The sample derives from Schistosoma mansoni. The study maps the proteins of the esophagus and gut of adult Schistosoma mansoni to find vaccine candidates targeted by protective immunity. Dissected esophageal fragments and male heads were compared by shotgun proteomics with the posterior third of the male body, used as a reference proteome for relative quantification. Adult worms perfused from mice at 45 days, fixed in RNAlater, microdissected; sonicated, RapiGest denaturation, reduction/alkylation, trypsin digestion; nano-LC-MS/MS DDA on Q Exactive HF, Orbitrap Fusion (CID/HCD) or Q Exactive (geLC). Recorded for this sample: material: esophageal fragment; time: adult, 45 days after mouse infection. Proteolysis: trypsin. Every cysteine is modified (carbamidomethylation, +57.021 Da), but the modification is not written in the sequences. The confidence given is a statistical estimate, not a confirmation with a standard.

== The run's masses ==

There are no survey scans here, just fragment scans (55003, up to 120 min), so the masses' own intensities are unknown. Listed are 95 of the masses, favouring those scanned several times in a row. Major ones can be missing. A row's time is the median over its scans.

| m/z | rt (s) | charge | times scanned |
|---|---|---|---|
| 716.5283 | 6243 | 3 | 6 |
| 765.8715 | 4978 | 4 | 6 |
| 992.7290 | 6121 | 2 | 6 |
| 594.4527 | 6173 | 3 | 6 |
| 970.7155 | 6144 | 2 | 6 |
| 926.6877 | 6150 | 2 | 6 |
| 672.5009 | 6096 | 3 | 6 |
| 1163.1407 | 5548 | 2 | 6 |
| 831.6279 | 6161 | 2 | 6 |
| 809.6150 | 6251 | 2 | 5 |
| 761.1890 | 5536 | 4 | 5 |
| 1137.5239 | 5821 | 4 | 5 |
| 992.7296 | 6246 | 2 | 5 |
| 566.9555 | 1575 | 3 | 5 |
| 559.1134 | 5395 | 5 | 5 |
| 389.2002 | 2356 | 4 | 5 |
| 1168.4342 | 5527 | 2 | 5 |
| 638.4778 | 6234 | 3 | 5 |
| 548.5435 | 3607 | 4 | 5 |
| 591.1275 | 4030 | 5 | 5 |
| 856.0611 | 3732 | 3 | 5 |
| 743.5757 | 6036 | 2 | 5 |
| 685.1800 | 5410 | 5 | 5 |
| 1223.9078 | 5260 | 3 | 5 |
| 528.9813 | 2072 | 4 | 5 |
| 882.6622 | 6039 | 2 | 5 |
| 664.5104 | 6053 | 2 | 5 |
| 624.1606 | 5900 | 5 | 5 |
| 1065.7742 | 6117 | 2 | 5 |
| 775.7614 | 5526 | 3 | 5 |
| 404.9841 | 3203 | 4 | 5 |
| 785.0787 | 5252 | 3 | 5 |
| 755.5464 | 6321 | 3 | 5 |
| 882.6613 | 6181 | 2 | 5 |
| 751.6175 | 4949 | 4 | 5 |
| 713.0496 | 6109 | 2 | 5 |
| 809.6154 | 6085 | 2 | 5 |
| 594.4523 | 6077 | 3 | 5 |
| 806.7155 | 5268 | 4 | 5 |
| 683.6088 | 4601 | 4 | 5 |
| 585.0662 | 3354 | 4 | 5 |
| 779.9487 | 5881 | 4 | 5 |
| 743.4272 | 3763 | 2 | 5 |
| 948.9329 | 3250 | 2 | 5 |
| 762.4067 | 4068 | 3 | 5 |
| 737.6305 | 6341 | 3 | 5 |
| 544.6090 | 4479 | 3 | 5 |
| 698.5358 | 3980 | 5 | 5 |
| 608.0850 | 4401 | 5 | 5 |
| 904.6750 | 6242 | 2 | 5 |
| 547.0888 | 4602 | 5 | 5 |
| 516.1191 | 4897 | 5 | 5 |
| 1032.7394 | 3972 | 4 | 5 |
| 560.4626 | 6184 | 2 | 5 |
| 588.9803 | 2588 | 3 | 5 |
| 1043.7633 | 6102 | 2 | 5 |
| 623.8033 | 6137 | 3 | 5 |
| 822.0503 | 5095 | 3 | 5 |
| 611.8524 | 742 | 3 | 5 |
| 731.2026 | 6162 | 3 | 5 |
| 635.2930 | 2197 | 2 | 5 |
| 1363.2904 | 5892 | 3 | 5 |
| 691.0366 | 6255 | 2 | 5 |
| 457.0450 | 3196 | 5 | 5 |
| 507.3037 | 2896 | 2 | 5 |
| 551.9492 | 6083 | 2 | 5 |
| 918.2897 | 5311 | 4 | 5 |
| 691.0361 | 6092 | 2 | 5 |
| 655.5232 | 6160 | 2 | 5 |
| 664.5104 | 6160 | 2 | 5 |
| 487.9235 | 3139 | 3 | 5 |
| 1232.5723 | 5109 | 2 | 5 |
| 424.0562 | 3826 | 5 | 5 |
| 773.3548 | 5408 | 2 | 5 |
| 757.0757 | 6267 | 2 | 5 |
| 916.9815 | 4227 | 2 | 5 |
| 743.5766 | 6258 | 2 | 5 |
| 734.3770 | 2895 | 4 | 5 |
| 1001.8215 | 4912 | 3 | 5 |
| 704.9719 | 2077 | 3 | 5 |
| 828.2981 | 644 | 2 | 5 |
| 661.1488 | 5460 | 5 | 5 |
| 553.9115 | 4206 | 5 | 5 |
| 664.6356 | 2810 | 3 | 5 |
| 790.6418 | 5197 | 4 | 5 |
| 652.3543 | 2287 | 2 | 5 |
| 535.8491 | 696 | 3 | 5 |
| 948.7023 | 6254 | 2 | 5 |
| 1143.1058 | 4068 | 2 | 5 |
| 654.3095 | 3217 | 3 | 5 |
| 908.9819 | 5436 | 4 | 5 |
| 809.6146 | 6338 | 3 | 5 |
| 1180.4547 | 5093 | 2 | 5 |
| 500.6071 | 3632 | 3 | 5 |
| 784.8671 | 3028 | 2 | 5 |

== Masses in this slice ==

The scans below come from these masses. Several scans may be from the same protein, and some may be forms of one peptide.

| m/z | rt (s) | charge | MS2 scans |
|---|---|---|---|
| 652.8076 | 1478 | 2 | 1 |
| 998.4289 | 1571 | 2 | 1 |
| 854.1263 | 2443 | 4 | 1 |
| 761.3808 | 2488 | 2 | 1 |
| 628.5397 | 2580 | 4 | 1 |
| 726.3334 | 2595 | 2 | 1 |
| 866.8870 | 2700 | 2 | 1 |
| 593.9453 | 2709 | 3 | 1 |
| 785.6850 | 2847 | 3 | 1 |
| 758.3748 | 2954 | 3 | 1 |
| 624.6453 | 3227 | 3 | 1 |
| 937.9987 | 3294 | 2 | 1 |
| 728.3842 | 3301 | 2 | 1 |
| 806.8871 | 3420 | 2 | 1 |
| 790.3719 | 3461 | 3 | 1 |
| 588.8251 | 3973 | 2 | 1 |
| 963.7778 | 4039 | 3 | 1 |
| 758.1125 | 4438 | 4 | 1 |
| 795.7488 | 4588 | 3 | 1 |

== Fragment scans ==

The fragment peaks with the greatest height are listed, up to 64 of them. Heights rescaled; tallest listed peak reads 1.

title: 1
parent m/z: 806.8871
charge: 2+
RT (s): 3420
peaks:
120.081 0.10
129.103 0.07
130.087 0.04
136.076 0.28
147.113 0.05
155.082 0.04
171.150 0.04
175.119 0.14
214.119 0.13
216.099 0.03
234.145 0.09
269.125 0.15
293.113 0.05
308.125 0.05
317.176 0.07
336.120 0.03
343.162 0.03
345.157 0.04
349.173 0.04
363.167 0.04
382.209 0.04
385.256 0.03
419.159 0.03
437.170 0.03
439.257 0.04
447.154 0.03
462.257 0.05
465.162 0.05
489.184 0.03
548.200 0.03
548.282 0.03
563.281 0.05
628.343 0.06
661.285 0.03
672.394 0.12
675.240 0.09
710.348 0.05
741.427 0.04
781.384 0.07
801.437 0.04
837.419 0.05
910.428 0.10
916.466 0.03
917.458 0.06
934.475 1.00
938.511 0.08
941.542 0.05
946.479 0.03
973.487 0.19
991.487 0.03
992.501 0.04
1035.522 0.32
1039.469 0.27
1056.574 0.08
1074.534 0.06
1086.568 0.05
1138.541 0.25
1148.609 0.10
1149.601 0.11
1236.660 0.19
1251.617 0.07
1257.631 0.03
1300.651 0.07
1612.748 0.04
Possible peptides:
* [+42.0106]-SEPGNLGDEPILDSK - 90%
Source protein: Anion exchange protein (G4VMR3)
Ion assignments: 973.49 (y_9) | 672.39 (y_6) | 234.15 (y_2) | 129.10 (y_1-H2O) | 462.26 (y_4) | 1086.57 (y_10) | 147.11 (y_1) | 349.17 (y_3) | 130.09 (y_1-NH3) | 801.44 (y_7) | 1257.63 (y_12) | 916.47 (y_8)
Probably mixed in: FSQIVEEAFGTTER (2+, m/z 807.39): 175.12 (y_1) | 363.17 (b_3) | 563.28 (y_5) | 710.35 (y_6) | 781.38 (y_7) | 910.43 (y_8) | 1039.47 (y_9) | 1138.54 (y_10) | 1251.62 (y_11)

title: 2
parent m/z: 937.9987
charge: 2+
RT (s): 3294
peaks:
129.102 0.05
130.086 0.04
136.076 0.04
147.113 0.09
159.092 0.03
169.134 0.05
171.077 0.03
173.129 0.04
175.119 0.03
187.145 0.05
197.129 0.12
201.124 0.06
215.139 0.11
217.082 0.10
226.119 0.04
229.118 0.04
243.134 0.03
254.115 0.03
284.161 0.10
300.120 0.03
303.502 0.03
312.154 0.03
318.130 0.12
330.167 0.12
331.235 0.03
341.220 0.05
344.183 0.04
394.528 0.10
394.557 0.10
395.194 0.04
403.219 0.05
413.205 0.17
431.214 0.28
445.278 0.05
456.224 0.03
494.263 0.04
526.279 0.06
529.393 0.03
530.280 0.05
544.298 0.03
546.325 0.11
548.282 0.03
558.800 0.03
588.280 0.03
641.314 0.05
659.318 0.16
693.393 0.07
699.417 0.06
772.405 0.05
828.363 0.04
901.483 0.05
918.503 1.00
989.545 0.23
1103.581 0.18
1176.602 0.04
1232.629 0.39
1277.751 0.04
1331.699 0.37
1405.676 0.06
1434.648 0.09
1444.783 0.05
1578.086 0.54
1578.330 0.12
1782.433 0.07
Possible peptides:
* ITSEIVENAPQFTNAIK - 99%
Source protein: U2 small nuclear ribonucleoprotein A' (G4V7P9)
Ion assignments: 918.50 (y_8) | 1232.63 (y_11) | 1331.70 (y_12) | 431.21 (b_4) | 989.55 (y_9) | 1103.58 (y_10) | 413.21 (b_4-H2O) | 659.32 (int. PQFTNA) | 197.13 (b_2-H2O) | 330.17 (int. SEI) | 318.13 (int. TSE) | 546.33 (y_5) | 215.14 (b_2) | 217.08 (int. SE) | 284.16 (b_3-H2O) | 147.11 (y_1) | 693.39 (y_6) | 201.12 (int. VE-CO) | 129.10 (y_1-H2O) | 1444.78 (y_13) | 901.48 (y_8-NH3) | 772.41 (b_7) | 403.22 (a_4) | 187.15 (a_2) | 445.28 (y_4) | 229.12 (int. VE) | 226.12 (int. PQ) | 130.09 (y_1-NH3) | 588.28 (int. PQFTN) | 312.15 (int. SEI-H2O) | 300.12 (int. TSE-H2O) | 544.30 (b_5) | 243.13 (int. EI) | 331.24 (y_3)

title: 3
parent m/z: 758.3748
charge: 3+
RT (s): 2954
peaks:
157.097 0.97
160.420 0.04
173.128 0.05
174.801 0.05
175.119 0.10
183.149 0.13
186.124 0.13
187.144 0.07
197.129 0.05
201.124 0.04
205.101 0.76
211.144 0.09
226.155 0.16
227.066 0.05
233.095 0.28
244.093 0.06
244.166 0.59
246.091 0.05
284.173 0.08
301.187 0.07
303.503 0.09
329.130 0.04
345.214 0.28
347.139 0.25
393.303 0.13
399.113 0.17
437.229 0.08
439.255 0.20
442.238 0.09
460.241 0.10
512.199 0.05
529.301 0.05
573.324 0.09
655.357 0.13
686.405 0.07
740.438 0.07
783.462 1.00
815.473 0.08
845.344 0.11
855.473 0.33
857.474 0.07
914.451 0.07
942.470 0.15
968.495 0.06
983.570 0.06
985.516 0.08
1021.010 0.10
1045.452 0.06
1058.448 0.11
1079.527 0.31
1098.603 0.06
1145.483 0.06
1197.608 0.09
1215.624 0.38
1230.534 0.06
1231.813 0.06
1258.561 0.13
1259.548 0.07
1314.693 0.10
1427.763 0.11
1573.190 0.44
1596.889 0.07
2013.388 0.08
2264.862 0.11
Possible peptides:
* TMNVNEDRNTDSLPLLDTPK - 99%
Source protein: Anion exchange protein (G4VMR3)
Ion assignments: 783.46 (y_7) | 205.10 (a_2) | 244.17 (y_2) | 345.21 (y_3) | 233.10 (b_2) | 347.14 (b_3) | 439.26 (int. PLLD) | 226.16 (y_2-H2O) | 460.24 (y_4) | 1021.01 (y_18²⁺) | 573.32 (y_5) | 686.41 (y_6) | 914.45 (y_16²⁺) | 983.57 (y_9) | 1098.60 (y_10) | 329.13 (b_3-H2O)

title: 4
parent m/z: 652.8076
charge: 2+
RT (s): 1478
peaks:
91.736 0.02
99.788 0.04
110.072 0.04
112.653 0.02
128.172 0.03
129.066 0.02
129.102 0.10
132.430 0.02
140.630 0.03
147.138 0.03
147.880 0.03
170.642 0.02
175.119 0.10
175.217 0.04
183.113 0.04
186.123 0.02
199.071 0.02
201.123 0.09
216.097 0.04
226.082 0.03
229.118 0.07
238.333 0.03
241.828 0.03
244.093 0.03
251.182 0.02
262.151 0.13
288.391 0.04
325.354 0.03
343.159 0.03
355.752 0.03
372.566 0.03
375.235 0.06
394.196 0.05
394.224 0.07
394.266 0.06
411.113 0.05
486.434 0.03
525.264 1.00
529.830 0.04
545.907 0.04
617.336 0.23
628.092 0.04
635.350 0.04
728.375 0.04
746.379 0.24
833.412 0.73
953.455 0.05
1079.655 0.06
Possible peptides:
* LDNESENQLSR - 99%
Source protein: CDK5RAP3-like protein (A0A5K4F2G9)
Ion assignments: 833.41 (y_7) | 746.38 (y_6) | 617.34 (y_5) | 262.15 (y_2) | 175.12 (y_1) | 201.12 (a_2) | 229.12 (b_2) | 375.24 (y_3) | 728.38 (y_6-H2O) | 216.10 (int. NE-CO) | 343.16 (b_3) | 226.08 (int. NE-H2O) | 244.09 (int. NE)

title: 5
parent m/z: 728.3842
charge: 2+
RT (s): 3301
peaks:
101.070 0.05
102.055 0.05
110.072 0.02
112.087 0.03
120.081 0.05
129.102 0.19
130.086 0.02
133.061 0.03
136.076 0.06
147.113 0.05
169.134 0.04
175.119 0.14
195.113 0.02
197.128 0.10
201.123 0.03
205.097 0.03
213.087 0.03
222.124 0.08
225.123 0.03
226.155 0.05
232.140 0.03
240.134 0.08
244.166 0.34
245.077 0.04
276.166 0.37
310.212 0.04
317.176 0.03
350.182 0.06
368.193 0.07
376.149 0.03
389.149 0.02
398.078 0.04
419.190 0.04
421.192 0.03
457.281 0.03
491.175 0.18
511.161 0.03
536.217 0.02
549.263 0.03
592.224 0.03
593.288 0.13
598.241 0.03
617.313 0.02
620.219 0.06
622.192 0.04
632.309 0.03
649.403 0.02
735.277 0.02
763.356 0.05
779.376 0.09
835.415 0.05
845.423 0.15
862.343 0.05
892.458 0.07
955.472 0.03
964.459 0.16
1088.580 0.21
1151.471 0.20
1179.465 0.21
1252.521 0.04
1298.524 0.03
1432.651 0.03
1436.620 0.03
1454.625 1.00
Possible peptides:
* [-17.0265]-QKQPVLFCIDPK - 99%
Source protein: Anion exchange protein (G4VMR3)
Ion assignments: 244.17 (y_2) | 1088.58 (y_9) | 129.10 (y_1-H2O) | 779.38 (y_6) | 240.13 (b_2) | 222.12 (b_2-H2O) | 368.19 (b_3) | 892.46 (y_7) | 350.18 (b_3-H2O) | 101.07 (immonium Q) | 147.11 (y_1) | 120.08 (immonium F) | 226.16 (y_2-H2O) | 310.21 (int. PVL) | 632.31 (y_5) | 457.28 (int. PVLF) | 421.19 (int. LFC) | 617.31 (int. PVLFC) | 389.15 (int. CID) | 130.09 (y_1-NH3) | 536.22 (int. FCID)

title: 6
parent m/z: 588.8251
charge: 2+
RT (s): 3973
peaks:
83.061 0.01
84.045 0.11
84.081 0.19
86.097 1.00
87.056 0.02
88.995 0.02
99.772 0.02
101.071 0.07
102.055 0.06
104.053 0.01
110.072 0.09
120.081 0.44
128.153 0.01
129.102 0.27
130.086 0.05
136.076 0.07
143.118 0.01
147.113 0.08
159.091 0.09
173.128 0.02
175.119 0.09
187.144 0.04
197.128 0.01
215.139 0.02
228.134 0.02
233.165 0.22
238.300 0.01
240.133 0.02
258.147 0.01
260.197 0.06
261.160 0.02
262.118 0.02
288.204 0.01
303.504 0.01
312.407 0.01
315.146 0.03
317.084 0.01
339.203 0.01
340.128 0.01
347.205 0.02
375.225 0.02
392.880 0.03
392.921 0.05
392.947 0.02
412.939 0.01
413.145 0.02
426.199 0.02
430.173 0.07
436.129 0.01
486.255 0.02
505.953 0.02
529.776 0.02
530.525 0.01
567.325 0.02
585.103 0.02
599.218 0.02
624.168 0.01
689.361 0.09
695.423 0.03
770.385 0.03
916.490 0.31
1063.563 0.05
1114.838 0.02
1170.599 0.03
Possible peptides:
* IFGGLWQDIK - 99%
Source protein: Anion exchange protein (G4VMR3)
Ion assignments: 86.10 (immonium L/I) | 120.08 (immonium F) | 916.49 (y_8) | 129.10 (y_1-H2O) | 233.17 (a_2) | 84.08 (immonium K-NH3) | 84.05 (immonium Q-NH3) | 689.36 (y_5) | 159.09 (immonium W) | 147.11 (y_1) | 430.17 (int. WQD) | 101.07 (immonium Q) | 260.20 (y_2) | 1063.56 (y_9) | 130.09 (y_1-NH3) | 315.15 (int. WQ) | 375.23 (y_3) | 262.12 (int. FGG) | 228.13 (int. GGL) | 486.26 (y_4-NH3) | 261.16 (b_2)

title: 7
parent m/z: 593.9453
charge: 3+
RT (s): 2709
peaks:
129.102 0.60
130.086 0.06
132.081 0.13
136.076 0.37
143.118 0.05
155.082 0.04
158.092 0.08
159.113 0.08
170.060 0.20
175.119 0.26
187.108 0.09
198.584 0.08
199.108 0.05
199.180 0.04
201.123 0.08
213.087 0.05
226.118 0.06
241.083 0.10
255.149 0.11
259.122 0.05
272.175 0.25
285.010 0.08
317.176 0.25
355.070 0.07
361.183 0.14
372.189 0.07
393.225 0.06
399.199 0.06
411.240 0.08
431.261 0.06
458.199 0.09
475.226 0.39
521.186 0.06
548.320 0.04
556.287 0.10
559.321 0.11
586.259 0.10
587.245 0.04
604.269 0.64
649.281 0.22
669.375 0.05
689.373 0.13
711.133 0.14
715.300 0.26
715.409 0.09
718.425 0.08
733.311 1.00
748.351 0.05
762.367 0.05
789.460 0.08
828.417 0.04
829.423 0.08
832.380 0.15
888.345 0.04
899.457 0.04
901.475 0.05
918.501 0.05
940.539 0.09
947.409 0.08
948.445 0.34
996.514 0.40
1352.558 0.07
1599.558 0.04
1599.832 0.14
Possible peptides:
* WIKFEEDVEENGER - 99%
Source protein: Anion exchange protein (G4VMR3)
Ion assignments: 733.31 (y_6) | 604.27 (y_5) | 475.23 (y_4) | 948.45 (b_7) | 175.12 (y_1) | 715.30 (y_6-H2O) | 272.18 (a_2) | 832.38 (y_7) | 361.18 (y_3) | 586.26 (y_5-H2O) | 458.20 (y_4-NH3) | 411.24 (b_3-NH3) | 947.41 (y_8) | 158.09 (y_1-NH3) | 1352.56 (y_11) | 521.19 (int. FEED) | 587.25 (y_5-NH3)

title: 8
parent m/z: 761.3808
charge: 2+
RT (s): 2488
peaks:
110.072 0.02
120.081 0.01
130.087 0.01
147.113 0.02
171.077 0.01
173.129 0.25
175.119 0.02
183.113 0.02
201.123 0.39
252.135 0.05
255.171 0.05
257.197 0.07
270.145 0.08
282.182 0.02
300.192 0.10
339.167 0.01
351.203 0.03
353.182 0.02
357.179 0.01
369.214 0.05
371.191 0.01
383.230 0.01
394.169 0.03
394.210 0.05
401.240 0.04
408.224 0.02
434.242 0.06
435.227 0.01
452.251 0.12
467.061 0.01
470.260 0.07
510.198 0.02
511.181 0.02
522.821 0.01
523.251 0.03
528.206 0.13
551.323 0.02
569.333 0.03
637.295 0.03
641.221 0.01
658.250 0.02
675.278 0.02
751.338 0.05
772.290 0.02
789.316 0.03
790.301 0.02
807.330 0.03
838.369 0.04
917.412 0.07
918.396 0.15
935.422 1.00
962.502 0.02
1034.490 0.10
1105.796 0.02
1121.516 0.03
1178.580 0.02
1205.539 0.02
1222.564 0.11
Possible peptides:
* SLVTSVPSNNDFNK - 99%
Source protein: Anion exchange protein (G4VMR3)
Ion assignments: 935.42 (y_8) | 201.12 (b_2) | 173.13 (a_2) | 918.40 (y_8-NH3) | 528.21 (int. PSNND) | 1222.56 (y_11) | 300.19 (b_3) | 1034.49 (y_9) | 917.41 (y_8-H2O) | 470.26 (b_5-H2O) | 751.34 (y_6) | 401.24 (b_4) | 838.37 (y_7) | 1121.52 (y_10) | 637.30 (y_5) | 569.33 (b_6-H2O) | 523.25 (y_4) | 675.28 (int. PSNNDF) | 408.22 (y_3) | 147.11 (y_1) | 282.18 (b_3-H2O) | 183.11 (b_2-H2O) | 1205.54 (y_11-NH3) | 383.23 (b_4-H2O) | 120.08 (immonium F) | 130.09 (y_1-NH3) | 371.19 (int. SVPS)

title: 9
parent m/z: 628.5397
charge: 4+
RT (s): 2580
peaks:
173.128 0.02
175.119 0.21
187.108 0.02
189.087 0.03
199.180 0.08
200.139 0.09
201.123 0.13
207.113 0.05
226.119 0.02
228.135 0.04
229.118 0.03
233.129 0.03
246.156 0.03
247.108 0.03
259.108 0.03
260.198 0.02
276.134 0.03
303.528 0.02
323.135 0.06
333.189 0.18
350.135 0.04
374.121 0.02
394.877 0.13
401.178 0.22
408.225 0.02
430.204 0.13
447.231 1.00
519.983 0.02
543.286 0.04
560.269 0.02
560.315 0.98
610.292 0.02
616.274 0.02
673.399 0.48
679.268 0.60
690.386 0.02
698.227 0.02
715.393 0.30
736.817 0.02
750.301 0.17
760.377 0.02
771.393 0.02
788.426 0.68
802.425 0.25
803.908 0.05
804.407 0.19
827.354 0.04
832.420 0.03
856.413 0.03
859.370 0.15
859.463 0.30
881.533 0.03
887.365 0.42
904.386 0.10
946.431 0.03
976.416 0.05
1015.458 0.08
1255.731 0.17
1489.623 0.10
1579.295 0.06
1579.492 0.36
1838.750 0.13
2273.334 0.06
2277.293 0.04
Possible peptides:
* REDYDAHKTDEEYADLLNSAR - 99%
Source protein: PwLAP aminopeptidase (M17 family) (A0A5K4F847)
Ion assignments: 447.23 (y_4) | 560.32 (y_5) | 788.43 (y_7) | 679.27 (b_5) | 673.40 (y_6) | 887.37 (b_7) | 859.46 (y_8) | 401.18 (b_3) | 175.12 (y_1) | 333.19 (y_3) | 750.30 (b_6) | 859.37 (a_7) | 1838.75 (b_15) | 201.12 (int. DL-CO) | 430.20 (y_4-NH3) | 1489.62 (b_12) | 200.14 (int. LN-CO) | 1015.46 (b_8) | 976.42 (b_16²⁺) | 543.29 (y_5-NH3) | 228.14 (int. LN) | 350.14 (int. YDA) | 246.16 (y_2) | 229.12 (int. DL) | 771.39 (y_7-NH3) | 374.12 (int. DEE) | 616.27 (b_10²⁺)

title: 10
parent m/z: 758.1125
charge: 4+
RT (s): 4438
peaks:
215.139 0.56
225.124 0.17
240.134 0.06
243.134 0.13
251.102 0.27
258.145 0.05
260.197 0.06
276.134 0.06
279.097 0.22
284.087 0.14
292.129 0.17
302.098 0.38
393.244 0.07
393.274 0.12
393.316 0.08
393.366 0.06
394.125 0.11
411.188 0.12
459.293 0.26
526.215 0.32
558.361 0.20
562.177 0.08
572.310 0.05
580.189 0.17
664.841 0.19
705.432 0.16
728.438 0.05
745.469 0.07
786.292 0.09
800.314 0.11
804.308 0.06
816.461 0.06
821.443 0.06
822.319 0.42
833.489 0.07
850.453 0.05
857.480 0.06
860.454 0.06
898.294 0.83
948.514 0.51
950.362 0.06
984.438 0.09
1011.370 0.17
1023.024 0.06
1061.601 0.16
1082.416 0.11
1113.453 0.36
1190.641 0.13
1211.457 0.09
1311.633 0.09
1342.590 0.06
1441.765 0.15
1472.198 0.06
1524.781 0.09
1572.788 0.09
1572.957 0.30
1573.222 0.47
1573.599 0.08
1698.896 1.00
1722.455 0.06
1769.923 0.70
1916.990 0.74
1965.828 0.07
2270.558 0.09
Possible peptides:
* ELGEDYDYQFAGSLLGEMHEISTLRR - 90%
Source protein: PwLAP aminopeptidase (M17 family) (A0A5K4F847)
Ion assignments: 1698.90 (y_15) | 1916.99 (y_17) | 1769.92 (y_16) | 215.14 (a_2) | 822.32 (b_7) | 302.10 (int. GED) | 1113.45 (b_9) | 526.22 (b_5-H2O) | 251.10 (int. DY-CO) | 279.10 (int. DY) | 664.84 (y_11²⁺) | 225.12 (b_2-H2O) | 292.13 (int. YQ) | 1441.77 (y_12) | 284.09 (int. GED-H2O) | 243.13 (b_2) | 411.19 (b_4-H2O) | 394.13 (int. DYD) | 1311.63 (y_11-NH3) | 745.47 (y_6) | 857.48 (y_7-NH3) | 804.31 (b_7-H2O) | 821.44 (y_14²⁺) | 1023.02 (y_18²⁺) | 240.13 (int. GSL-H2O) | 276.13 (int. QF) | 258.15 (int. GSL) | 728.44 (y_6-NH3)

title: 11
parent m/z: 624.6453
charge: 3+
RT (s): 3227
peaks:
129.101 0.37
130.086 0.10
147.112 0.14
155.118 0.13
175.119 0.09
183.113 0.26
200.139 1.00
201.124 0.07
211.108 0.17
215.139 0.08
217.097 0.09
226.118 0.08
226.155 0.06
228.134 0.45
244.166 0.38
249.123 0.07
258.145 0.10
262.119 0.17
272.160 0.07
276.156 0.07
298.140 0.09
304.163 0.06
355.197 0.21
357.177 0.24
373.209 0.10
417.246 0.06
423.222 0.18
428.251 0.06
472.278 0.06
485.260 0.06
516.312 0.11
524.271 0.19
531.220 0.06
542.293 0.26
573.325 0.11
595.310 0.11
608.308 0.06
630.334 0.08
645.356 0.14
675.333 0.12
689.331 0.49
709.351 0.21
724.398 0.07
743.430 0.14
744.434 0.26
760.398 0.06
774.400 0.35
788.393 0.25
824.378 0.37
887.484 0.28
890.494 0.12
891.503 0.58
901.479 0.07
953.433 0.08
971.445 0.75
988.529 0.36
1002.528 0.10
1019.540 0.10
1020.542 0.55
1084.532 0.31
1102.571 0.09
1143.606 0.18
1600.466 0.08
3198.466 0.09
Possible peptides:
* DKLANM[+15.9949]VLFDNATFEK - 99%
Source protein: 40S ribosomal protein S25 (A0A5K4EZD9)
Ion assignments: 971.45 (y_8) | 689.33 (b_6) | 824.38 (y_7) | 129.10 (y_1-H2O) | 1084.53 (y_9) | 542.29 (b_5) | 788.39 (b_7) | 709.35 (y_6) | 524.27 (y_4) | 423.22 (y_3) | 147.11 (y_1) | 595.31 (y_5) | 130.09 (y_1-NH3) | 258.15 (y_2-H2O) | 226.12 (b_2-H2O) | 953.43 (y_8-H2O) | 724.40 (b_7-CH4SO) | 276.16 (y_2) | 901.48 (b_8) | 760.40 (a_7) | 428.25 (b_4)
Probably mixed in: FNTLEEVIER (2+, m/z 625.33): 175.12 (y_1) | 262.12 (b_2) | 304.16 (y_2) | 417.25 (y_3) | 516.31 (y_4) | 645.36 (y_5) | 774.40 (y_6) | 887.48 (y_7) | 988.53 (y_8) | 1102.57 (y_9)

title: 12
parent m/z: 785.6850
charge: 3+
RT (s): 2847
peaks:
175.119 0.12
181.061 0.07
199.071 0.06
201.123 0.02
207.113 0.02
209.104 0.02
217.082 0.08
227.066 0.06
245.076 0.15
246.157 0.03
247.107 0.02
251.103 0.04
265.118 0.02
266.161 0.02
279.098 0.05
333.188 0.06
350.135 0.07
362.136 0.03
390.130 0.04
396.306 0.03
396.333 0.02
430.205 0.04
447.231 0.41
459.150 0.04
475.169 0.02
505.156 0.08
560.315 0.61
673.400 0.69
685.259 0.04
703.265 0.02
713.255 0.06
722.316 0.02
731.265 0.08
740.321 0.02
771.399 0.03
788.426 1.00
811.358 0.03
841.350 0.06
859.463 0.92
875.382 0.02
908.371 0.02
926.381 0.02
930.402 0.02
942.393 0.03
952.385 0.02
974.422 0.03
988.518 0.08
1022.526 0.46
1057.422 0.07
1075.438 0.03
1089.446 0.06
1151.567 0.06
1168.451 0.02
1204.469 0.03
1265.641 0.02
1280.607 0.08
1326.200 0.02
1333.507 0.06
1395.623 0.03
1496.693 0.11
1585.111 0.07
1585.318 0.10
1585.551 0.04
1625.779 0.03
Compared with scan 9, this peptide measures about 156.10 Da lighter. Recurring here: scan 9's y_1, y_2, y_3, y_4, y_5, y_6, y_7 and y_8. Shifted by that mass: scan 9's b_3 to 245.08 (b_2 here), b_7 to 731.27 (b_6 here), b_12 to 1333.51 (b_11 here).
Possible peptides:
* EDYDAHKTDEEYADLLNSAR - 99%
Source protein: PwLAP aminopeptidase (M17 family) (A0A5K4F847)
Ion assignments: 788.43 (y_7) | 859.46 (y_8) | 673.40 (y_6) | 560.32 (y_5) | 1022.53 (y_9) | 447.23 (y_4) | 245.08 (b_2) | 175.12 (y_1) | 1496.69 (y_13) | 505.16 (b_4-H2O) | 1280.61 (y_11) | 217.08 (a_2) | 731.27 (b_6) | 1057.42 (b_9-H2O) | 350.14 (int. YDA) | 333.19 (y_3) | 1151.57 (y_10) | 227.07 (b_2-H2O) | 1333.51 (b_11) | 713.26 (b_6-H2O) | 841.35 (b_7-H2O) | 279.10 (int. DY) | 390.13 (b_3-H2O) | 430.21 (y_4-NH3) | 251.10 (int. DY-CO) | 1075.44 (b_9) | 1204.47 (b_10) | 771.40 (y_7-NH3) | 1395.62 (y_12) | 942.39 (b_8-H2O) | 246.16 (y_2) | 703.27 (a_6) | 266.16 (int. HK) | 209.10 (int. AH) | 475.17 (int. TDEE)

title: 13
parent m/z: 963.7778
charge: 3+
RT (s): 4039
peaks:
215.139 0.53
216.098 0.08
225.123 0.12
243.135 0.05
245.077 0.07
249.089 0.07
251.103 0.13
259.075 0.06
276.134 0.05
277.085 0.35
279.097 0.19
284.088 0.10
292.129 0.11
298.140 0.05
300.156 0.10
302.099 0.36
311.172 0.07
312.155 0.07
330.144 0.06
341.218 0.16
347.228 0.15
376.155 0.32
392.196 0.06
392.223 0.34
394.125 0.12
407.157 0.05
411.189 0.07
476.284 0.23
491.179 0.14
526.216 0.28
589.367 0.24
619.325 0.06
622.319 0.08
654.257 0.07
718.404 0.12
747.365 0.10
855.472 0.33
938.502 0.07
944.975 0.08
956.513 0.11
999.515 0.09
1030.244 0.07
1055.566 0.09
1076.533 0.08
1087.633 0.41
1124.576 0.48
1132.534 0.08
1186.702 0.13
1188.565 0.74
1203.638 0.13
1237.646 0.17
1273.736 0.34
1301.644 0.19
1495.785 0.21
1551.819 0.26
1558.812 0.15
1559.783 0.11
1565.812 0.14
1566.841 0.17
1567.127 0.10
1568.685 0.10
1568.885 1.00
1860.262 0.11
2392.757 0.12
Compared with scan 10, the neutral mass is about 140.11 Da lighter. The peaks in common include that scan's b_2. Shifted by that mass: scan 10's y_12 to 1301.64 (y_11 here), y_15 to 1558.81 (y_14 here).
Possible peptides:
* ELGEDYDYQFAGSLLGEM[+15.9949]HEISTLR - 90%
Source protein: PwLAP aminopeptidase (M17 family) (A0A5K4F847)
Ion assignments: 1188.57 (y_10) | 215.14 (a_2) | 1124.58 (y_10-CH4SO) | 302.10 (int. GED) | 855.47 (y_7) | 526.22 (b_5-H2O) | 589.37 (y_5) | 476.28 (y_4) | 1301.64 (y_11) | 1558.81 (y_14) | 225.12 (b_2-H2O) | 718.40 (y_6) | 394.13 (int. DYD) | 300.16 (b_3) | 284.09 (int. GED-H2O) | 216.10 (int. AGS) | 938.50 (y_8-CH4SO) | 411.19 (b_4-H2O) | 407.16 (int. DYQ) | 243.14 (b_2) | 276.13 (int. FAG)

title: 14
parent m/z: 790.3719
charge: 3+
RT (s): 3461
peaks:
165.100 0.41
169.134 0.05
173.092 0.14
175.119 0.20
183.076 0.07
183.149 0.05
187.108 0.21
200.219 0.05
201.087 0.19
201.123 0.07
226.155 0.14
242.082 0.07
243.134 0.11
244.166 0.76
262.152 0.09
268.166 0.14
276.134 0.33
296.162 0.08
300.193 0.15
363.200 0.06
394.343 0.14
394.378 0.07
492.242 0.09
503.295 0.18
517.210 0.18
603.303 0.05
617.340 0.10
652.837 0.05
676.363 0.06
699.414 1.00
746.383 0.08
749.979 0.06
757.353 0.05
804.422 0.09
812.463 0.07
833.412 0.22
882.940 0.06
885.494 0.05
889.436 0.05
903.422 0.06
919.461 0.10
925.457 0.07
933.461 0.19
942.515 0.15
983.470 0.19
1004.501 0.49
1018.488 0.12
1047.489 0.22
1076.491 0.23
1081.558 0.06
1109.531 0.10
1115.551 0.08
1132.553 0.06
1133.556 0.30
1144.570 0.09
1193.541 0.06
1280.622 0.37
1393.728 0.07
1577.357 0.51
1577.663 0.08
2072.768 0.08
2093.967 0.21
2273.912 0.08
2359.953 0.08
Against scan 4, this peptide measures about 1064.49 Da heavier. Shared peaks include scan 4's y_1, y_2, y_5, y_6 and y_7.
Possible peptides:
* FQEDLFERLDNESENQLSR - 99%
Source protein: CDK5RAP3-like protein (A0A5K4F2G9)
Ion assignments: 276.13 (b_2) | 1076.49 (y_9) | 1047.49 (y_17²⁺) | 833.41 (y_7) | 2093.97 (y_17) | 175.12 (y_1) | 503.30 (y_4) | 617.34 (y_5) | 262.15 (y_2) | 746.38 (y_6) | 925.46 (y_15²⁺)

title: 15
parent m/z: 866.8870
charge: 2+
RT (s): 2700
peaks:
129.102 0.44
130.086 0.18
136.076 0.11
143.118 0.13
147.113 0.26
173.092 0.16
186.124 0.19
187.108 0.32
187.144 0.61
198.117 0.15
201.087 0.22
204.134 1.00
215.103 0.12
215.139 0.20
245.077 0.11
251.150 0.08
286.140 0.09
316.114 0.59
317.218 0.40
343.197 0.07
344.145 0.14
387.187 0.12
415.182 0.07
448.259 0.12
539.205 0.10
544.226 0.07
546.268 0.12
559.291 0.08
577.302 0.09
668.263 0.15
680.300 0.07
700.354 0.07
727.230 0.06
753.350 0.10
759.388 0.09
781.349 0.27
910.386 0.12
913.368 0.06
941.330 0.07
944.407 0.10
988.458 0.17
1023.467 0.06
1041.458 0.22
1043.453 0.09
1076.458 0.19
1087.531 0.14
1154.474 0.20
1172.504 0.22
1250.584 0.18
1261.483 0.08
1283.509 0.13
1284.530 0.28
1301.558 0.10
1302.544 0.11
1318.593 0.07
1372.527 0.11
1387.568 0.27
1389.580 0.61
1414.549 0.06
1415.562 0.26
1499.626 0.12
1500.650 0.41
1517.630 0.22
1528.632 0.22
Possible peptides:
* AEDVELTEDNAHLYN - 90%
Source protein: ATP synthase subunit epsilon, mitochondrial (A0A5K4F785)
Ion assignments: 316.11 (b_3) | 201.09 (b_2) | 1076.46 (y_9) | 173.09 (a_2) | 546.27 (y_4) | 387.19 (a_4) | 136.08 (immonium Y) | 1301.56 (y_11-NH3) | 415.18 (b_4) | 1318.59 (y_11) | 544.23 (b_5)

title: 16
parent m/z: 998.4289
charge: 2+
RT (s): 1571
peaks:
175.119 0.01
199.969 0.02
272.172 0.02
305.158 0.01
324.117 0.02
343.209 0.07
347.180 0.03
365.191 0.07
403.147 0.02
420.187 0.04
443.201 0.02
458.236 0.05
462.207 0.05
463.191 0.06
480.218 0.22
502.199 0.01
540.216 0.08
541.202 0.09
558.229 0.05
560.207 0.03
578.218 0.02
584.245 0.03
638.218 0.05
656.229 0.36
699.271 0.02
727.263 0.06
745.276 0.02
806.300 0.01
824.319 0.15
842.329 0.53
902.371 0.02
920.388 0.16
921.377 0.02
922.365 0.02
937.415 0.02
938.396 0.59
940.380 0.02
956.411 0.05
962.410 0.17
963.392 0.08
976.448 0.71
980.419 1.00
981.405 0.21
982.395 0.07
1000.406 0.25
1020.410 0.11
Possible peptides: no reliable match

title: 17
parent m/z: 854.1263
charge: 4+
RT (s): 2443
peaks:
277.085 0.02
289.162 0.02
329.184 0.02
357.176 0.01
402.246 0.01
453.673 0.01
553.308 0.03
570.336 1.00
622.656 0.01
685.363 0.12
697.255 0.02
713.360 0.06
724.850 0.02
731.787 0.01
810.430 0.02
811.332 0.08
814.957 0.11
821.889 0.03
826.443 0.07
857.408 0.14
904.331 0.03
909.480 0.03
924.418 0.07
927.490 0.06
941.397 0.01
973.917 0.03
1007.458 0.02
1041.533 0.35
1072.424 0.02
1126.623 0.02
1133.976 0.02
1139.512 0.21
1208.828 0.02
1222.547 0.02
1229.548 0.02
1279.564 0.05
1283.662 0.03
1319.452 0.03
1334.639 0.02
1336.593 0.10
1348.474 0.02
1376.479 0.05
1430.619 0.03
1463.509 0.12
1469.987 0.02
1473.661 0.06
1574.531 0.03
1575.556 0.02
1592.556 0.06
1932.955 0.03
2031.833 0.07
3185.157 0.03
Possible peptides:
* STGS[+79.9663]RLELTNIESGGGADDHGGGGGGHGDDPALNR - 40%
* S[+79.9663]TGSRLELTNIESGGGADDHGGGGGGHGDDPALNR - 35%
* ST[+79.9663]GSRLELTNIESGGGADDHGGGGGGHGDDPALNR - 10%
Too few site-determining ions to place the modification firmly.
Source protein: Anion exchange protein (G4VMR3)
Ion assignments (first sequence): 570.34 (y_5) | 1041.53 (b_10-H3PO4) | 1139.51 (b_10) | 857.41 (y_8) | 685.36 (y_6) | 1336.59 (y_15) | 811.33 (b_7) | 826.44 (b_8-H3PO4) | 924.42 (b_8) | 713.36 (b_7-H3PO4) | 927.49 (b_9-H3PO4) | 1473.66 (y_16) | 1279.56 (y_14) | 553.31 (y_5-NH3) | 1283.66 (b_12-H3PO4) | 1072.42 (y_24-H2O²⁺) | 1222.55 (y_13) | 289.16 (y_2) | 329.18 (int. LTN) | 1007.46 (b_9-H2O) | 402.25 (y_3) | 357.18 (b_7-H3PO4²⁺)

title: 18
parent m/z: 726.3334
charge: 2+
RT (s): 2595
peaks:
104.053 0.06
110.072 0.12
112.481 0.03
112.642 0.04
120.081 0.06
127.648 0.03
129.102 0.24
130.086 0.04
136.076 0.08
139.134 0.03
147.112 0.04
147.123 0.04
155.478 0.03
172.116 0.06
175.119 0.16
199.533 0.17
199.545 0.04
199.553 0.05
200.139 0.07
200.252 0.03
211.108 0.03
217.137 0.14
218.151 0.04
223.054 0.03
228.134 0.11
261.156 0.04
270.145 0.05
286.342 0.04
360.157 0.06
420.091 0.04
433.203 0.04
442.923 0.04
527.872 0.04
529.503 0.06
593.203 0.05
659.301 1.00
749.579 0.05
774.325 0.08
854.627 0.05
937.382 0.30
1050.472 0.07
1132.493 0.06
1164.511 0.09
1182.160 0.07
Possible peptides:
* SSINIYDPEEER - 99%
Source protein: Transcription factor 25 (A0A5K4F3X4)
Ion assignments: 659.30 (y_5) | 937.38 (y_7) | 175.12 (y_1) | 228.13 (int. IN) | 1164.51 (y_9) | 136.08 (immonium Y) | 774.33 (y_6) | 200.14 (int. IN-CO) | 1050.47 (y_8) | 270.15 (b_3-H2O) | 433.20 (y_3)

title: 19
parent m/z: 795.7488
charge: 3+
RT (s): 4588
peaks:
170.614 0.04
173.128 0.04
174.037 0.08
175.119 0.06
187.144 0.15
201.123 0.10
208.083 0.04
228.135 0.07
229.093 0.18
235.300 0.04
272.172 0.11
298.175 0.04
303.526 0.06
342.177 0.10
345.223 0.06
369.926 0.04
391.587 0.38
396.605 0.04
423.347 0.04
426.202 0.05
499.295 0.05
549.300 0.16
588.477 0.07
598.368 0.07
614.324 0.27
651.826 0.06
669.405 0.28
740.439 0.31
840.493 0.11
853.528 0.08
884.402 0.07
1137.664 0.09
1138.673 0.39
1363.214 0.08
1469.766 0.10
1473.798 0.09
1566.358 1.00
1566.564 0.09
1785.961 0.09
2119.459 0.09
Possible peptides:
* NNLYLAEVGDSINELAAVQVPR - 90%
Source protein: CDK5RAP3-like protein (A0A5K4F2G9)
Ion assignments: 740.44 (y_7) | 669.41 (y_6) | 229.09 (b_2) | 272.17 (y_2) | 342.18 (b_3) | 853.53 (y_8) | 598.37 (y_5) | 175.12 (y_1) | 499.30 (y_4)
Probably mixed in: TVKDSEVLNLFPSILIPGDAVR (3+, m/z 795.11): 201.12 (b_2) | 345.22 (y_3) | 614.32 (y_6) | 840.49 (y_8) | 1137.66 (y_11)

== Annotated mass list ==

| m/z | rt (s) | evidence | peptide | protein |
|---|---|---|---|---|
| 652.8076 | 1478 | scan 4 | LDNESENQLSR | CDK5RAP3-like protein (A0A5K4F2G9) |
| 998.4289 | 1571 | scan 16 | unknown | - |
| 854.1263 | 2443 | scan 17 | STGS[+79.9663]RLELTNIESGGGADDHGGGGGGHGDDPALNR (site uncertain) | Anion exchange protein (G4VMR3) |
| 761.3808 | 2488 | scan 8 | SLVTSVPSNNDFNK | Anion exchange protein (G4VMR3) |
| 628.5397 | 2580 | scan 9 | REDYDAHKTDEEYADLLNSAR | PwLAP aminopeptidase (M17 family) (A0A5K4F847) |
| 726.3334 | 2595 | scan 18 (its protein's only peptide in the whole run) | SSINIYDPEEER | Transcription factor 25 (A0A5K4F3X4) (rests on one peptide) |
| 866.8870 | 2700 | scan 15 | AEDVELTEDNAHLYN | ATP synthase subunit epsilon, mitochondrial (A0A5K4F785) |
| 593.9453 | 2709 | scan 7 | WIKFEEDVEENGER | Anion exchange protein (G4VMR3) |
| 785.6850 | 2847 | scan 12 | EDYDAHKTDEEYADLLNSAR | PwLAP aminopeptidase (M17 family) (A0A5K4F847) |
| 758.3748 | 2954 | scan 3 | TMNVNEDRNTDSLPLLDTPK | Anion exchange protein (G4VMR3) |
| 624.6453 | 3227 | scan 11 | DKLANM[+15.9949]VLFDNATFEK | 40S ribosomal protein S25 (A0A5K4EZD9) |
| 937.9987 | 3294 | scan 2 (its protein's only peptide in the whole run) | ITSEIVENAPQFTNAIK | U2 small nuclear ribonucleoprotein A' (G4V7P9) (rests on one peptide) |
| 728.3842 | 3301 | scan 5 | [-17.0265]-QKQPVLFCIDPK | Anion exchange protein (G4VMR3) |
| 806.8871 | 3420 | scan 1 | [+42.0106]-SEPGNLGDEPILDSK | Anion exchange protein (G4VMR3) |
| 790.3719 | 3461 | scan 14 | FQEDLFERLDNESENQLSR | CDK5RAP3-like protein (A0A5K4F2G9) |
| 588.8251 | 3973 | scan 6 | IFGGLWQDIK | Anion exchange protein (G4VMR3) |
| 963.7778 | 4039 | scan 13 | ELGEDYDYQFAGSLLGEM[+15.9949]HEISTLR | PwLAP aminopeptidase (M17 family) (A0A5K4F847) |
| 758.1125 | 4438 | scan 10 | ELGEDYDYQFAGSLLGEMHEISTLRR | PwLAP aminopeptidase (M17 family) (A0A5K4F847) |
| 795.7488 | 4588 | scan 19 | NNLYLAEVGDSINELAAVQVPR | CDK5RAP3-like protein (A0A5K4F2G9) |

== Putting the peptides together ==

- Scans 1, 3, 5, 6, 7, 8 and 17: 7 peptides of Anion exchange protein (G4VMR3). These scans cover residues 2-16, 139-152, 522-556, 560-569, 1162-1175, 1314-1325 and 1335-1354 of its 1382 residues.
- Scans 4, 14 and 19: 3 peptides of CDK5RAP3-like protein (A0A5K4F2G9). These scans cover residues 105-126 and 396-414 of its 560 residues.
- Scans 9, 10, 12 and 13: 4 peptides of PwLAP aminopeptidase (M17 family) (A0A5K4F847). These scans cover residues 453-498 of its 575 residues.